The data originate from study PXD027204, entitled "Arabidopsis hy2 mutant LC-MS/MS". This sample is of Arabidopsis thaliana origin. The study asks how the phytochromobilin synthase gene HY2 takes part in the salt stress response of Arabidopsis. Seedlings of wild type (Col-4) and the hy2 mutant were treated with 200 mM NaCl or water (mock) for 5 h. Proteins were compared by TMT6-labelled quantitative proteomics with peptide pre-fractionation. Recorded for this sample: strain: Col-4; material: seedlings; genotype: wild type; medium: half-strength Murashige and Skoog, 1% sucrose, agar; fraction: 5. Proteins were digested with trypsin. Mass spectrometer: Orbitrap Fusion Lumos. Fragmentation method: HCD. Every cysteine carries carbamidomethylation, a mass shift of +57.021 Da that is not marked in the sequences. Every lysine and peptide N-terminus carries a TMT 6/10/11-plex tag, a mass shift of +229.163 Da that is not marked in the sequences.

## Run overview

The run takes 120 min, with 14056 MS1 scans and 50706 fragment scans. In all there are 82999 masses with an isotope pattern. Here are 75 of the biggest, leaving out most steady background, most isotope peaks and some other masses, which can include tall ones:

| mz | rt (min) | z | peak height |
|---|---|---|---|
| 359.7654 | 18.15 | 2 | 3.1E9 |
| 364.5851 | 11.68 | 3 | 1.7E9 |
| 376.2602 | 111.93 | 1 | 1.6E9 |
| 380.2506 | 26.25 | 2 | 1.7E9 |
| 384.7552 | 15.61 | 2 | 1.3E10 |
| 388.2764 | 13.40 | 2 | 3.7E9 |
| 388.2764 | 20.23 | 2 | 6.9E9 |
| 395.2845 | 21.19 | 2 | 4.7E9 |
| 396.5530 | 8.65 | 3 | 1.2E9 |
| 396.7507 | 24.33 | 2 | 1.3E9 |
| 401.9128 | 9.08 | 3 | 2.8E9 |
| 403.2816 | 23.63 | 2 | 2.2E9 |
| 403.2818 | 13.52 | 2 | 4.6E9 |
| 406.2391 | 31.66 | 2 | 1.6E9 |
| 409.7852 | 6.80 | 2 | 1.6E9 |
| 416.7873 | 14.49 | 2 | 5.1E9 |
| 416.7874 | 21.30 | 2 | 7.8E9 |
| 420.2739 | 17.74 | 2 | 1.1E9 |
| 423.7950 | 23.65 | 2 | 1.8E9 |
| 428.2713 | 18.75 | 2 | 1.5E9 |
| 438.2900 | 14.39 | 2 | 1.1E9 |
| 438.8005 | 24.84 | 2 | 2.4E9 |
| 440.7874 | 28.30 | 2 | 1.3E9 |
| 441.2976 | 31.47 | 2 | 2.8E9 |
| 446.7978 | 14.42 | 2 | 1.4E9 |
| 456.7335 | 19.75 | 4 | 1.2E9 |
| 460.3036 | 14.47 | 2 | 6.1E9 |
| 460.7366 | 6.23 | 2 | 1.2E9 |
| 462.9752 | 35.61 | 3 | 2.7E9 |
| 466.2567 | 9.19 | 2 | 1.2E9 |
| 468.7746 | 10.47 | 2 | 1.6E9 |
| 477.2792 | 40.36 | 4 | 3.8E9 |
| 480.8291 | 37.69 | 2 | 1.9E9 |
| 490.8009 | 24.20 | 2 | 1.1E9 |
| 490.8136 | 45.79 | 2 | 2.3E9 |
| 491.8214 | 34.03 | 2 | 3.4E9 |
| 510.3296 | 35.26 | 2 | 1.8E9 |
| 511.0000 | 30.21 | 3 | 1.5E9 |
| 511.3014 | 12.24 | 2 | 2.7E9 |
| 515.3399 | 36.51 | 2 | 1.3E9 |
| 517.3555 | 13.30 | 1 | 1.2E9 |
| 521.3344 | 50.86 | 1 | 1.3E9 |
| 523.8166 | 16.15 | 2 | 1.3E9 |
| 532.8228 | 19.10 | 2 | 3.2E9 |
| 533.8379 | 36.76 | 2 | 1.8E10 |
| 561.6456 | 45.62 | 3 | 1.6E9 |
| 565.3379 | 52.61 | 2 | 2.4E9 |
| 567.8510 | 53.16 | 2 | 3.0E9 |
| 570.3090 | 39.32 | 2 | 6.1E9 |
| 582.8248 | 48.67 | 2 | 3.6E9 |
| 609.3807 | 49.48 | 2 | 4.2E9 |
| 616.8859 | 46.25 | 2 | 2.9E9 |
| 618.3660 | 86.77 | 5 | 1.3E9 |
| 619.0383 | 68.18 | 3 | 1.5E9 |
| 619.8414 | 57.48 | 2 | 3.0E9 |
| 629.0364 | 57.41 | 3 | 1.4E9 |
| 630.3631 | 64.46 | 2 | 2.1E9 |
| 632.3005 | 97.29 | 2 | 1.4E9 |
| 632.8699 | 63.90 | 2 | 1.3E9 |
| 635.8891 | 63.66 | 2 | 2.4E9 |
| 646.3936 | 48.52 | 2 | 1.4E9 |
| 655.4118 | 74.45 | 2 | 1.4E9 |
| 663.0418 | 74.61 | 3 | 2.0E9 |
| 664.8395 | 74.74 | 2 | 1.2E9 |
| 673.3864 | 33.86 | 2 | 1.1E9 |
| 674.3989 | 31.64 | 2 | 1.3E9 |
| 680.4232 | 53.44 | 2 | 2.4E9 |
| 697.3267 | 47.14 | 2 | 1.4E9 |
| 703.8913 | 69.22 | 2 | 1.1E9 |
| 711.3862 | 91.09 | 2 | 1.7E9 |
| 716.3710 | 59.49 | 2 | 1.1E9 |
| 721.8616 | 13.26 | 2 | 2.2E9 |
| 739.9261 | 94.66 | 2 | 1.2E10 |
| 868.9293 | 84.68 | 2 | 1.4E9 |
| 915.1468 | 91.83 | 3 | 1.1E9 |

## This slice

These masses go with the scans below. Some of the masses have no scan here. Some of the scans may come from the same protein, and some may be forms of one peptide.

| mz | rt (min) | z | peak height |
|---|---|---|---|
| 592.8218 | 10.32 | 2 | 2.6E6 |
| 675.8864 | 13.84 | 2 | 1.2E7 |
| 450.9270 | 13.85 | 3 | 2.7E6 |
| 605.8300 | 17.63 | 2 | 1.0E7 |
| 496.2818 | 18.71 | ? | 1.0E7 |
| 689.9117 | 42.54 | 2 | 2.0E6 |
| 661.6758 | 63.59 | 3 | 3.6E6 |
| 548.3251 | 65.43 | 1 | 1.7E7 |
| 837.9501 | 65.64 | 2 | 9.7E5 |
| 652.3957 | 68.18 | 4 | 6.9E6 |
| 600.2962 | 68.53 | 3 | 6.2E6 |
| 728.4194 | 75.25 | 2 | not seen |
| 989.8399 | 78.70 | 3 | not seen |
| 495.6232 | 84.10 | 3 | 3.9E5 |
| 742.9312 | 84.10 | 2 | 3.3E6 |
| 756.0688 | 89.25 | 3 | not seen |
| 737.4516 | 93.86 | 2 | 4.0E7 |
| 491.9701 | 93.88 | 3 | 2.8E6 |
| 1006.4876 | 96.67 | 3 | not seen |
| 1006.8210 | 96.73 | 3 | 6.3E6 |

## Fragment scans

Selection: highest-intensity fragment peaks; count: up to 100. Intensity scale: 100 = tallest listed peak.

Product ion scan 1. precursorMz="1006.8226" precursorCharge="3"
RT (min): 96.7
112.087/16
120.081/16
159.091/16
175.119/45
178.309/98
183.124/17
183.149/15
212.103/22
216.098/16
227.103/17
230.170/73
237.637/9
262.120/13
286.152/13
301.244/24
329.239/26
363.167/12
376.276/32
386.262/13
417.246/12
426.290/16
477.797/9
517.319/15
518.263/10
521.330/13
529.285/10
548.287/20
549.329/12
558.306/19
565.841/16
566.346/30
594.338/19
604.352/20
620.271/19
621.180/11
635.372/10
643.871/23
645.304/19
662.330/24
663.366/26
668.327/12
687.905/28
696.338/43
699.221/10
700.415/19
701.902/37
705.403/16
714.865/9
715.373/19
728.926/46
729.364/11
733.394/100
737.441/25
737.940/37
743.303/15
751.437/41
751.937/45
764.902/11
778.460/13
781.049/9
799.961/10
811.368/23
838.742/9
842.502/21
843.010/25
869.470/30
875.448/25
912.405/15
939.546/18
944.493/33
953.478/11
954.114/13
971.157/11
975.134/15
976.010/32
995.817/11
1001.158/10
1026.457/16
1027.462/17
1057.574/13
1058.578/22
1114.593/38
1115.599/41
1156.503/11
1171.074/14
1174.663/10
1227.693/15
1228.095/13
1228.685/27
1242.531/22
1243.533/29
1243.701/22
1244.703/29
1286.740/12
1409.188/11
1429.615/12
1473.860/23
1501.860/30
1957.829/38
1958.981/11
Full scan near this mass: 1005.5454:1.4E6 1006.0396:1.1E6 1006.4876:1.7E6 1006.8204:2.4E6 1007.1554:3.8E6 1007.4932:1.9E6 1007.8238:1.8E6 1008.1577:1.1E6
Plausible peptides:
* SSLSEPNLGIFNTWSENTDCCK picked at isotope +1, probability 0.98
Protein: DNA damage-repair/toleration protein DRT100 (DRT100, Q00874)
Assignments: 120.08 imm. F, 159.09 imm. W, 230.17 whole tag, 363.17 FNT internal, 376.28 y1, 517.32 b3, 604.35 b4, 696.34 y3, 705.40 a5, 733.39 b5, 811.37 y4, 912.41 y5, 944.49 b7, 1026.46 y6, 1027.46 y6 M+1, 1057.57 b8, 1058.58 b8 M+1, 1114.59 b9, 1115.60 b9 M+1, 1242.53 y8, 1243.53 y8 M+1

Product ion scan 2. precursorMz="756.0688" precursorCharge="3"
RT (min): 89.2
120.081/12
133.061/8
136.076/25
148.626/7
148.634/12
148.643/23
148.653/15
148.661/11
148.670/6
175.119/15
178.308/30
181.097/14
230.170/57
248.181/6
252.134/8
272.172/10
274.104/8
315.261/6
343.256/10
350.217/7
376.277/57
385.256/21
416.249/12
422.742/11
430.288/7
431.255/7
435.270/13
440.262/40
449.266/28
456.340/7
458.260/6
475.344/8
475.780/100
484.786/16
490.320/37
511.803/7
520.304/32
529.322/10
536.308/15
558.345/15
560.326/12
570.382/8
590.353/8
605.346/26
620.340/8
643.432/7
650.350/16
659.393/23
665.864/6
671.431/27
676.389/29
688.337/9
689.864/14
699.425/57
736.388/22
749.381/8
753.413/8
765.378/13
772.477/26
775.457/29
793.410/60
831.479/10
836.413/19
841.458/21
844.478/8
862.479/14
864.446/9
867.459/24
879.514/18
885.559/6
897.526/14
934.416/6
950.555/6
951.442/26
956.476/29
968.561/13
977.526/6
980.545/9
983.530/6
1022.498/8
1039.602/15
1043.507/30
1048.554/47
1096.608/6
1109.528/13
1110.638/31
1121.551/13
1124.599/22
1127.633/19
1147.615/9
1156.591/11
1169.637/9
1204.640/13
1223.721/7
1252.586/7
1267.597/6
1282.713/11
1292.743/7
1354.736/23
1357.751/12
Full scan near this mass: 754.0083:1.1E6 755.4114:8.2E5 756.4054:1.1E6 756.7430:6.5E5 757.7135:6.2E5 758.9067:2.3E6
Plausible peptides:
* TASAVIINSASCLESSSLAR, probability 0.90
Protein: UDP-glycosyltransferase 76E2 (UGT76E2, Q9LTH2)
Assignments: 175.12 y1, 230.17 whole tag, 560.33 b4, 620.34 y6, 659.39 b5, 749.38 y7, 772.48 b6, 885.56 b7, 1022.50 y9, 1109.53 y10, 1267.60 y12
Likely also present: EIGFVSADVGLDADNCK, 3+, precursor 756.73. Ions: 376.28 y1, 529.32 b3, 536.31 y2, 650.35 y3, 676.39 b4, 765.38 y4, 775.46 b5, 836.41 y5, 951.44 y6, 1048.55 b8, 1121.55 y8, 1147.62 b9, 1204.64 b10

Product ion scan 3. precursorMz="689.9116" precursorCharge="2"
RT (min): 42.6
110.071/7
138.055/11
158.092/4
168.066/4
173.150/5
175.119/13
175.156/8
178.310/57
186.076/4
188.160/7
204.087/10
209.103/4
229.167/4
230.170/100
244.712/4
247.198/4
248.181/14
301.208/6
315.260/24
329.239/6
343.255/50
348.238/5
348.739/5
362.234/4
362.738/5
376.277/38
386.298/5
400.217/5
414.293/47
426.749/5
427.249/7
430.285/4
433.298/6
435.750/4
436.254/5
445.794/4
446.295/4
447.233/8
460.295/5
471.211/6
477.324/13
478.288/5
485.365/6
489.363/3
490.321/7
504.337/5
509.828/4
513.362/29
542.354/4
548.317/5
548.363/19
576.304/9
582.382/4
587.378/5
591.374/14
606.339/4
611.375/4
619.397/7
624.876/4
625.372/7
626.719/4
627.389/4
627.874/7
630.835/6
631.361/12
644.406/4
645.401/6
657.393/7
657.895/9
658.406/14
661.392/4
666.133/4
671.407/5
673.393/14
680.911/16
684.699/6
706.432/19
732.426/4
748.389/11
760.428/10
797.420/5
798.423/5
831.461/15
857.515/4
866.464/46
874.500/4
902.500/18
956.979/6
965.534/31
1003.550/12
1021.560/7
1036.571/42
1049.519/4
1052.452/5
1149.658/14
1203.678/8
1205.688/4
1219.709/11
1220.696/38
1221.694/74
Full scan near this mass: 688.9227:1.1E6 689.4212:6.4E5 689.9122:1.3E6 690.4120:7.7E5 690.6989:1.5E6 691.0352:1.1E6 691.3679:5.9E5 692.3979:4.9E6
Plausible peptides:
* LAVCSAATK, probability 0.99
Protein: Haloacid dehalogenase-like hydrolase domain-containing protein At4g39970 (At4g39970, Q680K2)
Assignments: 230.17 whole tag, 315.26 a1, 343.26 b1, 376.28 y1, 386.30 a2, 414.29 b2, 460.30 y2-NH3, 477.32 y2, 485.37 a3, 513.36 b3, 548.36 y3, 619.40 y4, 645.40 a4, 673.39 b4, 680.91 precursor-H2O²⁺, 706.43 y5, 732.43 a5, 760.43 b5, 831.46 b6, 866.46 y6, 874.50 a7, 902.50 b7, 965.53 y7, 1003.55 b8, 1036.57 y8

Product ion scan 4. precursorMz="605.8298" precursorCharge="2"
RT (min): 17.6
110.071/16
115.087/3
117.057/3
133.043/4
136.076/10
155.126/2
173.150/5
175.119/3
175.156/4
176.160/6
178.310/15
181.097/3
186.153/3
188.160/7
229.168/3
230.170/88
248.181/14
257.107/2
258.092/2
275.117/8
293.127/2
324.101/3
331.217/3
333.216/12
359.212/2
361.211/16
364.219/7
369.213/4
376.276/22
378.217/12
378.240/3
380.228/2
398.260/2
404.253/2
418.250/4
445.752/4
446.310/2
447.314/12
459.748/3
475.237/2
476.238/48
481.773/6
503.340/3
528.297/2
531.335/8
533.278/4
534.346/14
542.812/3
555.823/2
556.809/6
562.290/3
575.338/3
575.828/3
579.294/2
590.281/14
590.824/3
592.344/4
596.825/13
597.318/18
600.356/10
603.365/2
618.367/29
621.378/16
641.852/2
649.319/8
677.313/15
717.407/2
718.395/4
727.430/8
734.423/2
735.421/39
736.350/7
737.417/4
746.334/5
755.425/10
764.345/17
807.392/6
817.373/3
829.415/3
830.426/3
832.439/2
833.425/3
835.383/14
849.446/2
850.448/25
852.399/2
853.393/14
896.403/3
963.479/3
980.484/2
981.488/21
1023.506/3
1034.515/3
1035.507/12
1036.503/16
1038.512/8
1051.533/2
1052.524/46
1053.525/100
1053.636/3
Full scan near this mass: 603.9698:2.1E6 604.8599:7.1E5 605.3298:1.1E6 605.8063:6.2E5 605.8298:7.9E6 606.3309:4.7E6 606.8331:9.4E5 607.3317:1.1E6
Plausible peptides:
* MDNSSAK, probability 0.99
Protein: Sister chromatid cohesion protein PDS5 homolog C (PDS5C, Q8GUP3)
Assignments: 230.17 whole tag, 333.22 a1, 359.21 y5-H2O²⁺, 361.21 b1, 376.28 y1, 447.31 y2, 476.24 b2, 534.35 y3, 562.29 a3, 590.28 b3, 596.83 precursor-H2O²⁺, 597.32 precursor-NH3²⁺, 603.37 y4-H2O, 621.38 y4, 649.32 a4, 677.31 b4, 717.41 y5-H2O, 718.40 y5-NH3, 735.42 y5, 736.35 a5, 746.33 b5-H2O, 764.35 b5, 807.39 a6, 817.37 b6-H2O, 832.44 y6-H2O, 833.43 y6-NH3, 835.38 b6, 850.45 y6

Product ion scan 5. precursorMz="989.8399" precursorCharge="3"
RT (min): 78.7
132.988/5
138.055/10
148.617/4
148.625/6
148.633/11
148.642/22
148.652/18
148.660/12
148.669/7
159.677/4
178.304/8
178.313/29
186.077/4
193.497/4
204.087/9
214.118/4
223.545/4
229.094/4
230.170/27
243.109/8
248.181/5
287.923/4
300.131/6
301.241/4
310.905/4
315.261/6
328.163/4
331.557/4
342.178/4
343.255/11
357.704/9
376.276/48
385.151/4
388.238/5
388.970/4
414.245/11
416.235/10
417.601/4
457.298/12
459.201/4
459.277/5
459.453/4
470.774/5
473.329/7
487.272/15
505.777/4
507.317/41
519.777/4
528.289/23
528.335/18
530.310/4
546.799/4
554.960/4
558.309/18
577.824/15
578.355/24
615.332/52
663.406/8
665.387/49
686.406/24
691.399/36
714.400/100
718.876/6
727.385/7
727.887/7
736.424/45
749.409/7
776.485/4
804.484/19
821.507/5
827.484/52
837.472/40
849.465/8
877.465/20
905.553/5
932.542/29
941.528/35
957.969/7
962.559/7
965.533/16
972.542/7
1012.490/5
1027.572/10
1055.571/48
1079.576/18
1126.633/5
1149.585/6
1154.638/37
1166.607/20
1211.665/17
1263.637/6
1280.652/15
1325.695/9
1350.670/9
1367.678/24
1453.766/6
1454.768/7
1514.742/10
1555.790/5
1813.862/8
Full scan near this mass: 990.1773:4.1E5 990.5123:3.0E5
Plausible peptides:
* GEAAGVINNVGNQFSNSNQTASAMK, probability 0.99
Protein: Protein REPRESSOR OF SILENCING 3 (ROS3, Q9FGT1)
Assignments: 214.12 NV internal, 229.09 NN internal, 230.17 whole tag, 243.11 NQ internal, 300.13 GNQ internal, 328.16 NNV internal, 342.18 INN internal, 376.28 y1, 388.24 a2, 416.24 b2, 459.28 a3, 487.27 b3, 507.32 y2, 558.31 b4, 578.36 y3, 615.33 b5, 665.39 y4, 686.41 a6, 714.40 b6, 736.42 y5, 827.48 b7, 837.47 y6, 941.53 b8, 965.53 y7, 1027.57 a9, 1055.57 b9, 1079.58 y8, 1149.59 y9-NH3, 1154.64 b10, 1166.61 y9, 1211.67 b11, 1280.65 y10, 1325.70 b12, 1367.68 y11, 1453.77 b13, 1454.77 b13 M+1, 1514.74 y12, 1813.86 y15

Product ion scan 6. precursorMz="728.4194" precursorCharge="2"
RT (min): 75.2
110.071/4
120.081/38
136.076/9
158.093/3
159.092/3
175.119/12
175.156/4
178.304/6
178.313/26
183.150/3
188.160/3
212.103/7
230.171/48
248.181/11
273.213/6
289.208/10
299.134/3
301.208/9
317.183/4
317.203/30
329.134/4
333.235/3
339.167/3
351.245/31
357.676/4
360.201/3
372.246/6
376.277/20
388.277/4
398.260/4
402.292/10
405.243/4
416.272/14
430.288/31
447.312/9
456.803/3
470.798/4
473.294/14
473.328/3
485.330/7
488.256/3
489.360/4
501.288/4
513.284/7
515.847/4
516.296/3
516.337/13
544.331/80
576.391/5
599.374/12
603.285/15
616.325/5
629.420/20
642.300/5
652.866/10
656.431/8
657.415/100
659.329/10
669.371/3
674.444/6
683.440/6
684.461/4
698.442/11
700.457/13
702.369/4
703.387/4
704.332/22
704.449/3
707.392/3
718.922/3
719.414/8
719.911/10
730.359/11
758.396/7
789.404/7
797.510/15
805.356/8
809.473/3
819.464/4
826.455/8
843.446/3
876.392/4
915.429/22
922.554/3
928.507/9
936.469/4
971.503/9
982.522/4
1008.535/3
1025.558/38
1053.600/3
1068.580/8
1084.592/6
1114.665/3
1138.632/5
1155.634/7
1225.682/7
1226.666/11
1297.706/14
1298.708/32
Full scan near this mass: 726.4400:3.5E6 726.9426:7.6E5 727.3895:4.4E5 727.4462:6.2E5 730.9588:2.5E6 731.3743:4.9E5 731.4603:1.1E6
Plausible peptides:
* AALNVVPSNWR, probability 0.90
Protein: Putative expansin-A17 (EXPA17, Q9ZSI1)
Assignments: 158.09 y1-NH3, 159.09 imm. W, 175.12 y1, 230.17 whole tag, 273.21 a1, 301.21 b1, 372.25 b2, 485.33 b3, 599.37 b4, 642.30 y5-NH3, 659.33 y5, 698.44 b5, 719.41 precursor-H2O²⁺, 719.91 precursor-NH3²⁺, 758.40 y6, 797.51 b6, 971.50 y8, 1084.59 y9, 1155.63 y10

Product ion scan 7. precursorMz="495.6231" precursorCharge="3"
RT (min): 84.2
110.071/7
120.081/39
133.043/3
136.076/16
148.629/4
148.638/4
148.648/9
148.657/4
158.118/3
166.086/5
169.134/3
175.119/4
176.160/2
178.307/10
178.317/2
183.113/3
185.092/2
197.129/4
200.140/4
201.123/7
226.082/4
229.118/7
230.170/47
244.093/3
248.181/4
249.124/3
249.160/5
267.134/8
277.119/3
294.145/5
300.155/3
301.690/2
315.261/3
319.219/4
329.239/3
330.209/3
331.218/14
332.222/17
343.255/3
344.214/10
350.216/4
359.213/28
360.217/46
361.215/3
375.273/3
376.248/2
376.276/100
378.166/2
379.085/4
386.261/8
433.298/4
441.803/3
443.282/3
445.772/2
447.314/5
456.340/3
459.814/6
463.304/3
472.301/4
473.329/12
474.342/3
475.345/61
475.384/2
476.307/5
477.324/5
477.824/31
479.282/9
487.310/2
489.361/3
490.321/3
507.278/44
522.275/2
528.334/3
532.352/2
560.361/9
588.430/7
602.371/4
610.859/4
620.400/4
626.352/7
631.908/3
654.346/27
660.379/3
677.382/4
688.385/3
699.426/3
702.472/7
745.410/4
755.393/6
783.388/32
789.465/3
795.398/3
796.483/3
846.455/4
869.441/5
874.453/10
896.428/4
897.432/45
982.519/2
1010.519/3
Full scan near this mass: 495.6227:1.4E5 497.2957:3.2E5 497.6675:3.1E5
Plausible peptides:
* NYFENLVK, probability 0.99
Protein: Probable E3 ubiquitin-protein ligase ARI7 (ARI7, Q84RR0)
Assignments: 120.08 imm. F, 136.08 imm. Y, 226.08 EN-H2O internal, 230.17 whole tag, 244.09 EN internal, 249.12 FE-CO internal, 277.12 FE internal, 344.21 b1, 376.28 y1, 475.35 y2, 479.28 a2, 507.28 b2, 588.43 y3, 626.35 a3, 654.35 b3, 702.47 y4, 755.39 a4, 783.39 b4, 869.44 a5, 897.43 b5, 982.52 a6, 1010.52 b6

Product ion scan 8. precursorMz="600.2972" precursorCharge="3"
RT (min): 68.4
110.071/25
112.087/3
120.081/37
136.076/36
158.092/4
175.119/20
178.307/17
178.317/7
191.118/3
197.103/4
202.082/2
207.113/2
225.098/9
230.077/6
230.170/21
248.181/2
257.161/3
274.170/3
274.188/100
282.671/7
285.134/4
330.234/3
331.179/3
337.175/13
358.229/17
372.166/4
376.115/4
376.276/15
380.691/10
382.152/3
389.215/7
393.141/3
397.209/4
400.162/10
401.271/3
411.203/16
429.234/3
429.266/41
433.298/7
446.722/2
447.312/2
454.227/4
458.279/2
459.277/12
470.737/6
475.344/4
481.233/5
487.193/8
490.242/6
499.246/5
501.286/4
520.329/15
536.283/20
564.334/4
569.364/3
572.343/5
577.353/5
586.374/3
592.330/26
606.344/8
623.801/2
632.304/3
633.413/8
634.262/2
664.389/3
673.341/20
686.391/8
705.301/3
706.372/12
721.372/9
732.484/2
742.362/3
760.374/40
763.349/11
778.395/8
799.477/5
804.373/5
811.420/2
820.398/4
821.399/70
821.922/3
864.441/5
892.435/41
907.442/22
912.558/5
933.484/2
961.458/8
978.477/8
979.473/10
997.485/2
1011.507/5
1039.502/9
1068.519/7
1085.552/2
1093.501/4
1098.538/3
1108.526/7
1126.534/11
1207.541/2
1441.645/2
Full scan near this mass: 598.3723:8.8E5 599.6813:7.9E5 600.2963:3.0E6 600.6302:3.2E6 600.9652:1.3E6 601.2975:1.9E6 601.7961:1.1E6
Plausible peptides:
* QAYNDAFSHFDVR, probability 0.99
Protein: Haloacid dehalogenase-like hydrolase domain-containing protein At4g39970 (At4g39970, Q680K2)
Assignments: 110.07 imm. H, 112.09 imm. R-NH3, 120.08 imm. F, 136.08 imm. Y, 158.09 y1-NH3, 175.12 y1, 197.10 SH-CO internal, 202.08 ND-CO internal, 225.10 SH internal, 230.08 ND internal, 230.17 whole tag, 257.16 y2-NH3, 274.19 y2, 285.13 HF internal, 330.23 a1, 337.18 y5²⁺, 358.23 b1, 372.17 FSH internal, 380.69 y6²⁺, 389.22 y3, 393.14 YND internal, 400.16 HFD internal, 401.27 a2, 429.27 b2, 454.23 y7²⁺, 481.23 y8-NH3²⁺, 487.19 SHFD internal, 536.28 y4, 564.33 a3, 592.33 b3, 632.30 b9²⁺, 673.34 y5, 706.37 b4, 742.36 y6-H2O, 760.37 y6, 763.35 b11²⁺, 804.37 b5-NH3, 821.40 b5, 864.44 a6, 892.44 b6, 907.44 y7, 961.46 y8-NH3, 978.48 y8, 1011.51 a7, 1039.50 b7, 1093.50 y9, 1098.54 a8, 1108.53 b8-H2O, 1126.53 b8, 1207.54 y10, 1441.65 y12

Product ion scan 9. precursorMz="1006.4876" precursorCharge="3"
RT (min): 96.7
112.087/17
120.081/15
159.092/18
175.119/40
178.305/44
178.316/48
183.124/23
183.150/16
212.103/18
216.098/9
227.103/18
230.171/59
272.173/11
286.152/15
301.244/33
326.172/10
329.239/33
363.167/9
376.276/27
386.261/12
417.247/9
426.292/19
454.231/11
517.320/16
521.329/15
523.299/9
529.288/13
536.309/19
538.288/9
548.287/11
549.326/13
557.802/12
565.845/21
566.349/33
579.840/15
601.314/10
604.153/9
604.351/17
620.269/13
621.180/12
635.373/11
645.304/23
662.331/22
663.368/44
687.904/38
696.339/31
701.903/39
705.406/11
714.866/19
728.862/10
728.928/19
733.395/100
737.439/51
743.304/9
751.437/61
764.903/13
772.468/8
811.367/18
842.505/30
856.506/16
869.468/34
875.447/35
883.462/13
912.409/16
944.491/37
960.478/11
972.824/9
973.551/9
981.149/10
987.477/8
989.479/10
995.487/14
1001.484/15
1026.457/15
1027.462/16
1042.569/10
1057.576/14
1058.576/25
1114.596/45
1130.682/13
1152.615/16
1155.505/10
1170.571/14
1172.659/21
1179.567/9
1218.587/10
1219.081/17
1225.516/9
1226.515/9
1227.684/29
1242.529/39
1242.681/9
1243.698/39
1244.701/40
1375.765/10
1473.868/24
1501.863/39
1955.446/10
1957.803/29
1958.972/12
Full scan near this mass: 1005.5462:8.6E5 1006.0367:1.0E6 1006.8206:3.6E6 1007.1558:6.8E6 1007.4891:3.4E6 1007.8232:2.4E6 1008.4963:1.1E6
Plausible peptides:
* SSLSEPNLGIFNTWSENTDCCK, probability 0.99
Protein: DNA damage-repair/toleration protein DRT100 (DRT100, Q00874)
Assignments: 120.08 imm. F, 159.09 imm. W, 230.17 whole tag, 363.17 FNT internal, 376.28 y1, 454.23 EPNL internal, 517.32 b3, 536.31 y2, 604.35 b4, 696.34 y3, 733.40 b5, 811.37 y4, 912.41 y5, 944.49 b7, 1026.46 y6, 1027.46 y6 M+1, 1057.58 b8, 1114.60 b9, 1155.51 y7, 1225.52 y8-NH3, 1226.52 y8-NH3 M+1, 1227.68 b10, 1242.53 y8

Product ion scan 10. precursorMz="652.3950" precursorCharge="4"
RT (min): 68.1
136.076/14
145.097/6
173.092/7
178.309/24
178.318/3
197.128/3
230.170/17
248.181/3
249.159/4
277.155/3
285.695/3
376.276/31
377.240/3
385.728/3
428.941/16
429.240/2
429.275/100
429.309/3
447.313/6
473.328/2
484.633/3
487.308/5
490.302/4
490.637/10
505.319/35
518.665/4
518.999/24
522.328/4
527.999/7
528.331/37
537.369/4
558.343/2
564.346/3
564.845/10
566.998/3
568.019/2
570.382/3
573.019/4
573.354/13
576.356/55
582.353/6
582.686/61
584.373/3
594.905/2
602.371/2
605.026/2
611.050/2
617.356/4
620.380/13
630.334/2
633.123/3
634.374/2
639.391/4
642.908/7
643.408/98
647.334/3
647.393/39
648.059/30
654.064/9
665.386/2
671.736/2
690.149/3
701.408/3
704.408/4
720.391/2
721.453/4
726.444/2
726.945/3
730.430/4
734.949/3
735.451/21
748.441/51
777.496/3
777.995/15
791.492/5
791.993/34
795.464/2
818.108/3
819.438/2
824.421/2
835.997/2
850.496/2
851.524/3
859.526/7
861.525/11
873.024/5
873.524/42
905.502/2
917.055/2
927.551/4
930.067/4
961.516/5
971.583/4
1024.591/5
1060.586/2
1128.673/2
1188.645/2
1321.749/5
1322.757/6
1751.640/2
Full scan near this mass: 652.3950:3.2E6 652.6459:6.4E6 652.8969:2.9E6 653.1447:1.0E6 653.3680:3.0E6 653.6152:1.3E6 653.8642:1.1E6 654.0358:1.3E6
Plausible peptides:
* EKKPDPSIYITAAEK, probability 0.99
Protein: Haloacid dehalogenase-like hydrolase domain-containing protein At4g39970 (At4g39970, Q680K2)
Assignments: 136.08 imm. Y, 145.10 TA-CO internal, 173.09 TA internal, 230.17 whole tag, 249.16 IY-CO internal, 277.16 IY internal, 376.28 y1, 429.28 b5³⁺, 487.31 y2-H2O, 490.64 b7³⁺, 505.32 y2, 528.33 b8³⁺, 537.37 b3²⁺, 558.34 y3-H2O, 576.36 y3, 582.69 b9³⁺, 620.38 b10³⁺, 643.41 b5²⁺, 647.39 y4, 654.06 b11³⁺, 726.44 b7-H2O²⁺, 726.95 b7-H2O²⁺ M+1, 730.43 y5-H2O, 735.45 b7²⁺, 748.44 y5, 791.99 b8²⁺, 861.53 y6, 873.52 b9²⁺, 930.07 b10²⁺, 971.58 b11-H2O²⁺, 1024.59 y7, 1321.75 y10, 1322.76 y10 M+1

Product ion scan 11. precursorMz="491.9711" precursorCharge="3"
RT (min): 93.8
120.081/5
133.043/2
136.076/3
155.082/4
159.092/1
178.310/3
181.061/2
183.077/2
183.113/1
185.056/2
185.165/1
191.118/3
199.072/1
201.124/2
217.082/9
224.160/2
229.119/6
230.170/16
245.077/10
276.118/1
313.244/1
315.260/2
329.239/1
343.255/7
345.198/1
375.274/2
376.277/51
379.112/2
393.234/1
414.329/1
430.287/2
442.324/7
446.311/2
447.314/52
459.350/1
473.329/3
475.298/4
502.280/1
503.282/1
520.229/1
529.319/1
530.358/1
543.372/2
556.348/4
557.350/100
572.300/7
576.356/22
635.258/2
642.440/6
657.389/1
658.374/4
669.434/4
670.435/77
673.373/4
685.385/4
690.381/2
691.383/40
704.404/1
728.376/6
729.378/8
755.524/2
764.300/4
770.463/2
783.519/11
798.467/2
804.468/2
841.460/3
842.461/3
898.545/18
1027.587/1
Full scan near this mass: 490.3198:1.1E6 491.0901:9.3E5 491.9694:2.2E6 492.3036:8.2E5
Plausible peptides:
* LVDLLDEAK, probability 0.99
Protein: Arginine--tRNA ligase, chloroplastic/mitochondrial (EMB1027, O23247)
Assignments: 201.12 DL-CO internal, 217.08 DE-CO internal, 224.16 y2²⁺, 229.12 DL internal, 230.17 whole tag, 245.08 DE internal, 315.26 a1, 343.26 b1, 376.28 y1, 414.33 a2, 430.29 y2-NH3, 442.32 b2, 447.31 y2, 557.35 b3, 576.36 y3, 642.44 a4, 670.44 b4, 673.37 y4-H2O, 691.38 y4, 755.52 a5, 783.52 b5, 804.47 y5, 898.55 b6, 1027.59 b7

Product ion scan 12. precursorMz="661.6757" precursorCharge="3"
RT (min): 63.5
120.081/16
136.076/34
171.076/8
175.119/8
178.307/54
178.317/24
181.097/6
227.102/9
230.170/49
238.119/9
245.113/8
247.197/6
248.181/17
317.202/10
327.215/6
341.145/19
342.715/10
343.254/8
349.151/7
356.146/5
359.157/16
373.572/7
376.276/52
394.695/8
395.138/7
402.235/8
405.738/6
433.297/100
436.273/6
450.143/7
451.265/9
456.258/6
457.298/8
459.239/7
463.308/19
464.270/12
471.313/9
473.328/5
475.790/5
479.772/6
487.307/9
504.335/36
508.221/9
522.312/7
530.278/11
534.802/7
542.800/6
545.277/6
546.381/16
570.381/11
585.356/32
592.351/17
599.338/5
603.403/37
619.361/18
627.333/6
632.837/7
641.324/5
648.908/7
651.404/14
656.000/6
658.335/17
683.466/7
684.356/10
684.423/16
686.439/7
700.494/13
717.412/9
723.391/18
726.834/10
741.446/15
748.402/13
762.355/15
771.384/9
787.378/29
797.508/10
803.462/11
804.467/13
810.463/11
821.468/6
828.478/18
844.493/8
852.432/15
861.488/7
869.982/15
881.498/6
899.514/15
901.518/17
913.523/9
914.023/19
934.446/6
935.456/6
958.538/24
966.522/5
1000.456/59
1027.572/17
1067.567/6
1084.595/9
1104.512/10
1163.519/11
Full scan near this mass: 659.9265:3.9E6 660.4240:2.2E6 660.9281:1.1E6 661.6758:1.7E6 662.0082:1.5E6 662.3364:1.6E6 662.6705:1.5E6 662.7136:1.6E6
Plausible peptides:
* DNAQEFTSLEDQK, probability 0.99
Protein: RNA-directed DNA methylation 4 (RDM4, Q8GYP3)
Assignments: 120.08 imm. F, 230.17 whole tag, 317.20 a1, 376.28 y1, 459.24 b2, 487.31 y2-NH3, 504.34 y2, 530.28 b3, 619.36 y3, 656.00 precursor-NH3³⁺, 658.34 b4, 748.40 y4, 787.38 b5, 861.49 y5, 934.45 b6, 935.46 b6 M+1, 1104.51 b8-H2O

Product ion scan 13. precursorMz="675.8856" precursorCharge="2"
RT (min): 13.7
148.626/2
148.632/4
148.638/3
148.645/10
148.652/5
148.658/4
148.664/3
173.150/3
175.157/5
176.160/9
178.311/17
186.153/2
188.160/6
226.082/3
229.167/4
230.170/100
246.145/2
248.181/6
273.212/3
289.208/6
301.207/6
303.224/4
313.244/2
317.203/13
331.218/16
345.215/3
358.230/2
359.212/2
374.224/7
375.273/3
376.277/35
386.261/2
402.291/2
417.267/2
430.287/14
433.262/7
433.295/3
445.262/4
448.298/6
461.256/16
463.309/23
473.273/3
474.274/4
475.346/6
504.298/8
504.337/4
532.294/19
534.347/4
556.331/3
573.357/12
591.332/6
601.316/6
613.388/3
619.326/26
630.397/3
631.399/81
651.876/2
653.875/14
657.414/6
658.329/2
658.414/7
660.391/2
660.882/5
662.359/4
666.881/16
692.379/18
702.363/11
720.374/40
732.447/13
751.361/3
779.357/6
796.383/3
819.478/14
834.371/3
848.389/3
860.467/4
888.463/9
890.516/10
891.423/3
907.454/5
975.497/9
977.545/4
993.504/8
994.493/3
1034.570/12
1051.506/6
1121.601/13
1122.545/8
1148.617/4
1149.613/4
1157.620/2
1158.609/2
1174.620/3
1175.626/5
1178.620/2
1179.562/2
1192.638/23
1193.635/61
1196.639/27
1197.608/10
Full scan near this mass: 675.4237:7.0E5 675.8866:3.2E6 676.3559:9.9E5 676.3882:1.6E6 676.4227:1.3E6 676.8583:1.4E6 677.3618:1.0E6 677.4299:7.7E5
Plausible peptides:
* SGSASTPASK, probability 0.99
Protein: Sister chromatid cohesion protein PDS5 homolog C (PDS5C, Q8GUP3)
Assignments: 230.17 whole tag, 289.21 a1, 317.20 b1, 374.22 b2, 376.28 y1, 433.26 a3, 461.26 b3, 463.31 y2, 504.30 a4, 532.29 b4, 534.35 y3, 591.33 a5, 601.32 b5-H2O, 613.39 y4-H2O, 619.33 b5, 631.40 y4, 666.88 precursor-H2O²⁺, 692.38 a6, 702.36 b6-H2O, 720.37 b6, 732.45 y5, 819.48 y6, 860.47 a8, 888.46 b8, 890.52 y7, 975.50 b9, 977.55 y8, 1034.57 y9

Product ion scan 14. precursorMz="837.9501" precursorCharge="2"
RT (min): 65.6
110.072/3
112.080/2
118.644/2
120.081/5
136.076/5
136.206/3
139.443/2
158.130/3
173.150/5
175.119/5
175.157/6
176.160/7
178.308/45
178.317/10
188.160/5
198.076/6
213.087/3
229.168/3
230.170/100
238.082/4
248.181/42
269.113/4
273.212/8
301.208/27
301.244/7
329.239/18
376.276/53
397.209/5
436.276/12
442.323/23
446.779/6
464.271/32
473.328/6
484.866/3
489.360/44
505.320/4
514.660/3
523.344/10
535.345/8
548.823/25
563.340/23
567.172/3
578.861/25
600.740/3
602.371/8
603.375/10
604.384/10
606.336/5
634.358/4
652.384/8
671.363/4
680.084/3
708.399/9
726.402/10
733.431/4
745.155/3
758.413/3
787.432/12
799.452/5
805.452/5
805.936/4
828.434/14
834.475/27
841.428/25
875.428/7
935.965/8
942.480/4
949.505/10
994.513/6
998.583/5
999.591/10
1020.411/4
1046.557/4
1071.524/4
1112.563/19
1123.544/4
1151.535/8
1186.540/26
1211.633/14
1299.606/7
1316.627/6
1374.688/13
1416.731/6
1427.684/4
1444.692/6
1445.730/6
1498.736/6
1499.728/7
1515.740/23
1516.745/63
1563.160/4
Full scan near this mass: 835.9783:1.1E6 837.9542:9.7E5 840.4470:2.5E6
Plausible peptides:
* AYVYDTEDLK, probability 0.90
Protein: Protein SHOOT GRAVITROPISM 6 (SGR6, F4IP13)
Assignments: 136.08 imm. Y, 230.17 whole tag, 273.21 a1, 301.21 b1, 376.28 y1, 436.28 a2, 464.27 b2, 489.36 y2, 535.35 a3, 563.34 b3, 604.38 y3, 708.40 b4-H2O, 726.40 b4, 733.43 y4, 834.48 y5, 841.43 b5, 942.48 b6, 949.51 y6, 1071.52 b7, 1112.56 y7, 1186.54 b8, 1211.63 y8, 1374.69 y9

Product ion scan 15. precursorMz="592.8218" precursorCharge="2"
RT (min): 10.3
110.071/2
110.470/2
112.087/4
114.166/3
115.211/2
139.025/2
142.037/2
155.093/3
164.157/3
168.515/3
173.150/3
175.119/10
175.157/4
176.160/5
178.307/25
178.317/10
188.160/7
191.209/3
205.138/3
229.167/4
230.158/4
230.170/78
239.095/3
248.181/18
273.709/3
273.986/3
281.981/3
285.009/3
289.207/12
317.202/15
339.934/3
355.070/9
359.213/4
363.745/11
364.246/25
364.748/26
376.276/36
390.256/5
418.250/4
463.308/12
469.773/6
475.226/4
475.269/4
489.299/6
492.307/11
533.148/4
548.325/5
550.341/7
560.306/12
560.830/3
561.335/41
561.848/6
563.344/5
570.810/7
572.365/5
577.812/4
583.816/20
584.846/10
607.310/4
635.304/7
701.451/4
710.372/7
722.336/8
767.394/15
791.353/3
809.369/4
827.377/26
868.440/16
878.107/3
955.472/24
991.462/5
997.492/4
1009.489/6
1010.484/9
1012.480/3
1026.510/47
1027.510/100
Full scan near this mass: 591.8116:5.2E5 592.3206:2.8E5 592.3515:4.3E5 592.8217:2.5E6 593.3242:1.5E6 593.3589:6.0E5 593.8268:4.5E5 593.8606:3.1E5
Plausible peptides:
* STGCSSK, probability 0.99
Protein: Probable E3 ubiquitin-protein ligase ARI7 (ARI7, Q84RR0)
Assignments: 230.17 whole tag, 289.21 a1, 317.20 b1, 376.28 y1, 390.26 a2, 418.25 b2, 463.31 y2, 475.27 b3, 550.34 y3, 583.82 precursor-H2O²⁺, 607.31 a4, 635.30 b4, 710.37 y4, 722.34 b5, 767.39 y5, 791.35 b6-H2O, 809.37 b6, 868.44 y6

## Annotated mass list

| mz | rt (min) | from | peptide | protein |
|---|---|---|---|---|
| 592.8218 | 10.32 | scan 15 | STGCSSK | ARI7 |
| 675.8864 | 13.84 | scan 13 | SGSASTPASK | PDS5C |
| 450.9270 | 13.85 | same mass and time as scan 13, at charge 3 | SGSASTPASK | PDS5C |
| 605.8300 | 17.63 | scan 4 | MDNSSAK | PDS5C |
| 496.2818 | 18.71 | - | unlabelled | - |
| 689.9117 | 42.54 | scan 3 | LAVCSAATK | At4g39970 |
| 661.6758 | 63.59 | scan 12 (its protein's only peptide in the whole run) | DNAQEFTSLEDQK | RDM4 (rests on one peptide) |
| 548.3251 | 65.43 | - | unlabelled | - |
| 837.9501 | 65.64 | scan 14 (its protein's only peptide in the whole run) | AYVYDTEDLK | SGR6 (rests on one peptide) |
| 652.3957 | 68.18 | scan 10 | EKKPDPSIYITAAEK | At4g39970 |
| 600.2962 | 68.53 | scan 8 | QAYNDAFSHFDVR | At4g39970 |
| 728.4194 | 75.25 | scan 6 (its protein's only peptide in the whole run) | AALNVVPSNWR | EXPA17 (rests on one peptide) |
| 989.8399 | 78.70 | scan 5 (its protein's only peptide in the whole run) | GEAAGVINNVGNQFSNSNQTASAMK | ROS3 (rests on one peptide) |
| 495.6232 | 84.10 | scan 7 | NYFENLVK | ARI7 |
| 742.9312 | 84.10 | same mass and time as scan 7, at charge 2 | NYFENLVK | ARI7 |
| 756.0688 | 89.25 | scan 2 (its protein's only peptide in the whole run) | TASAVIINSASCLESSSLAR | UGT76E2 (rests on one peptide) |
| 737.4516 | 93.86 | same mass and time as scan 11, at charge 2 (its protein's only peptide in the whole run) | LVDLLDEAK | EMB1027 (rests on one peptide) |
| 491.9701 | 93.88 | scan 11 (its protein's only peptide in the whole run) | LVDLLDEAK | EMB1027 (rests on one peptide) |
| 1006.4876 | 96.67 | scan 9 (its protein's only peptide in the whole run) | SSLSEPNLGIFNTWSENTDCCK | DRT100 (rests on one peptide) |
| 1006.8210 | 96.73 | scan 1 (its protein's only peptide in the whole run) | SSLSEPNLGIFNTWSENTDCCK picked at isotope +1 | DRT100 (rests on one peptide) |

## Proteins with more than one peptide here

- Scans 3, 8 and 10: 3 peptides of Haloacid dehalogenase-like hydrolase domain-containing protein At4g39970 (At4g39970, Q680K2). These scans cover residues 83-95, 194-202 and 232-246 of its 316 residues.
- Scans 4 and 13: 2 peptides of Sister chromatid cohesion protein PDS5 homolog C (PDS5C, Q8GUP3). These scans cover residues 698-704 and 823-832 of its 873 residues.
- Scans 7 and 15: 2 peptides of Probable E3 ubiquitin-protein ligase ARI7 (ARI7, Q84RR0). These scans cover residues 503-510 and 534-540 of its 562 residues.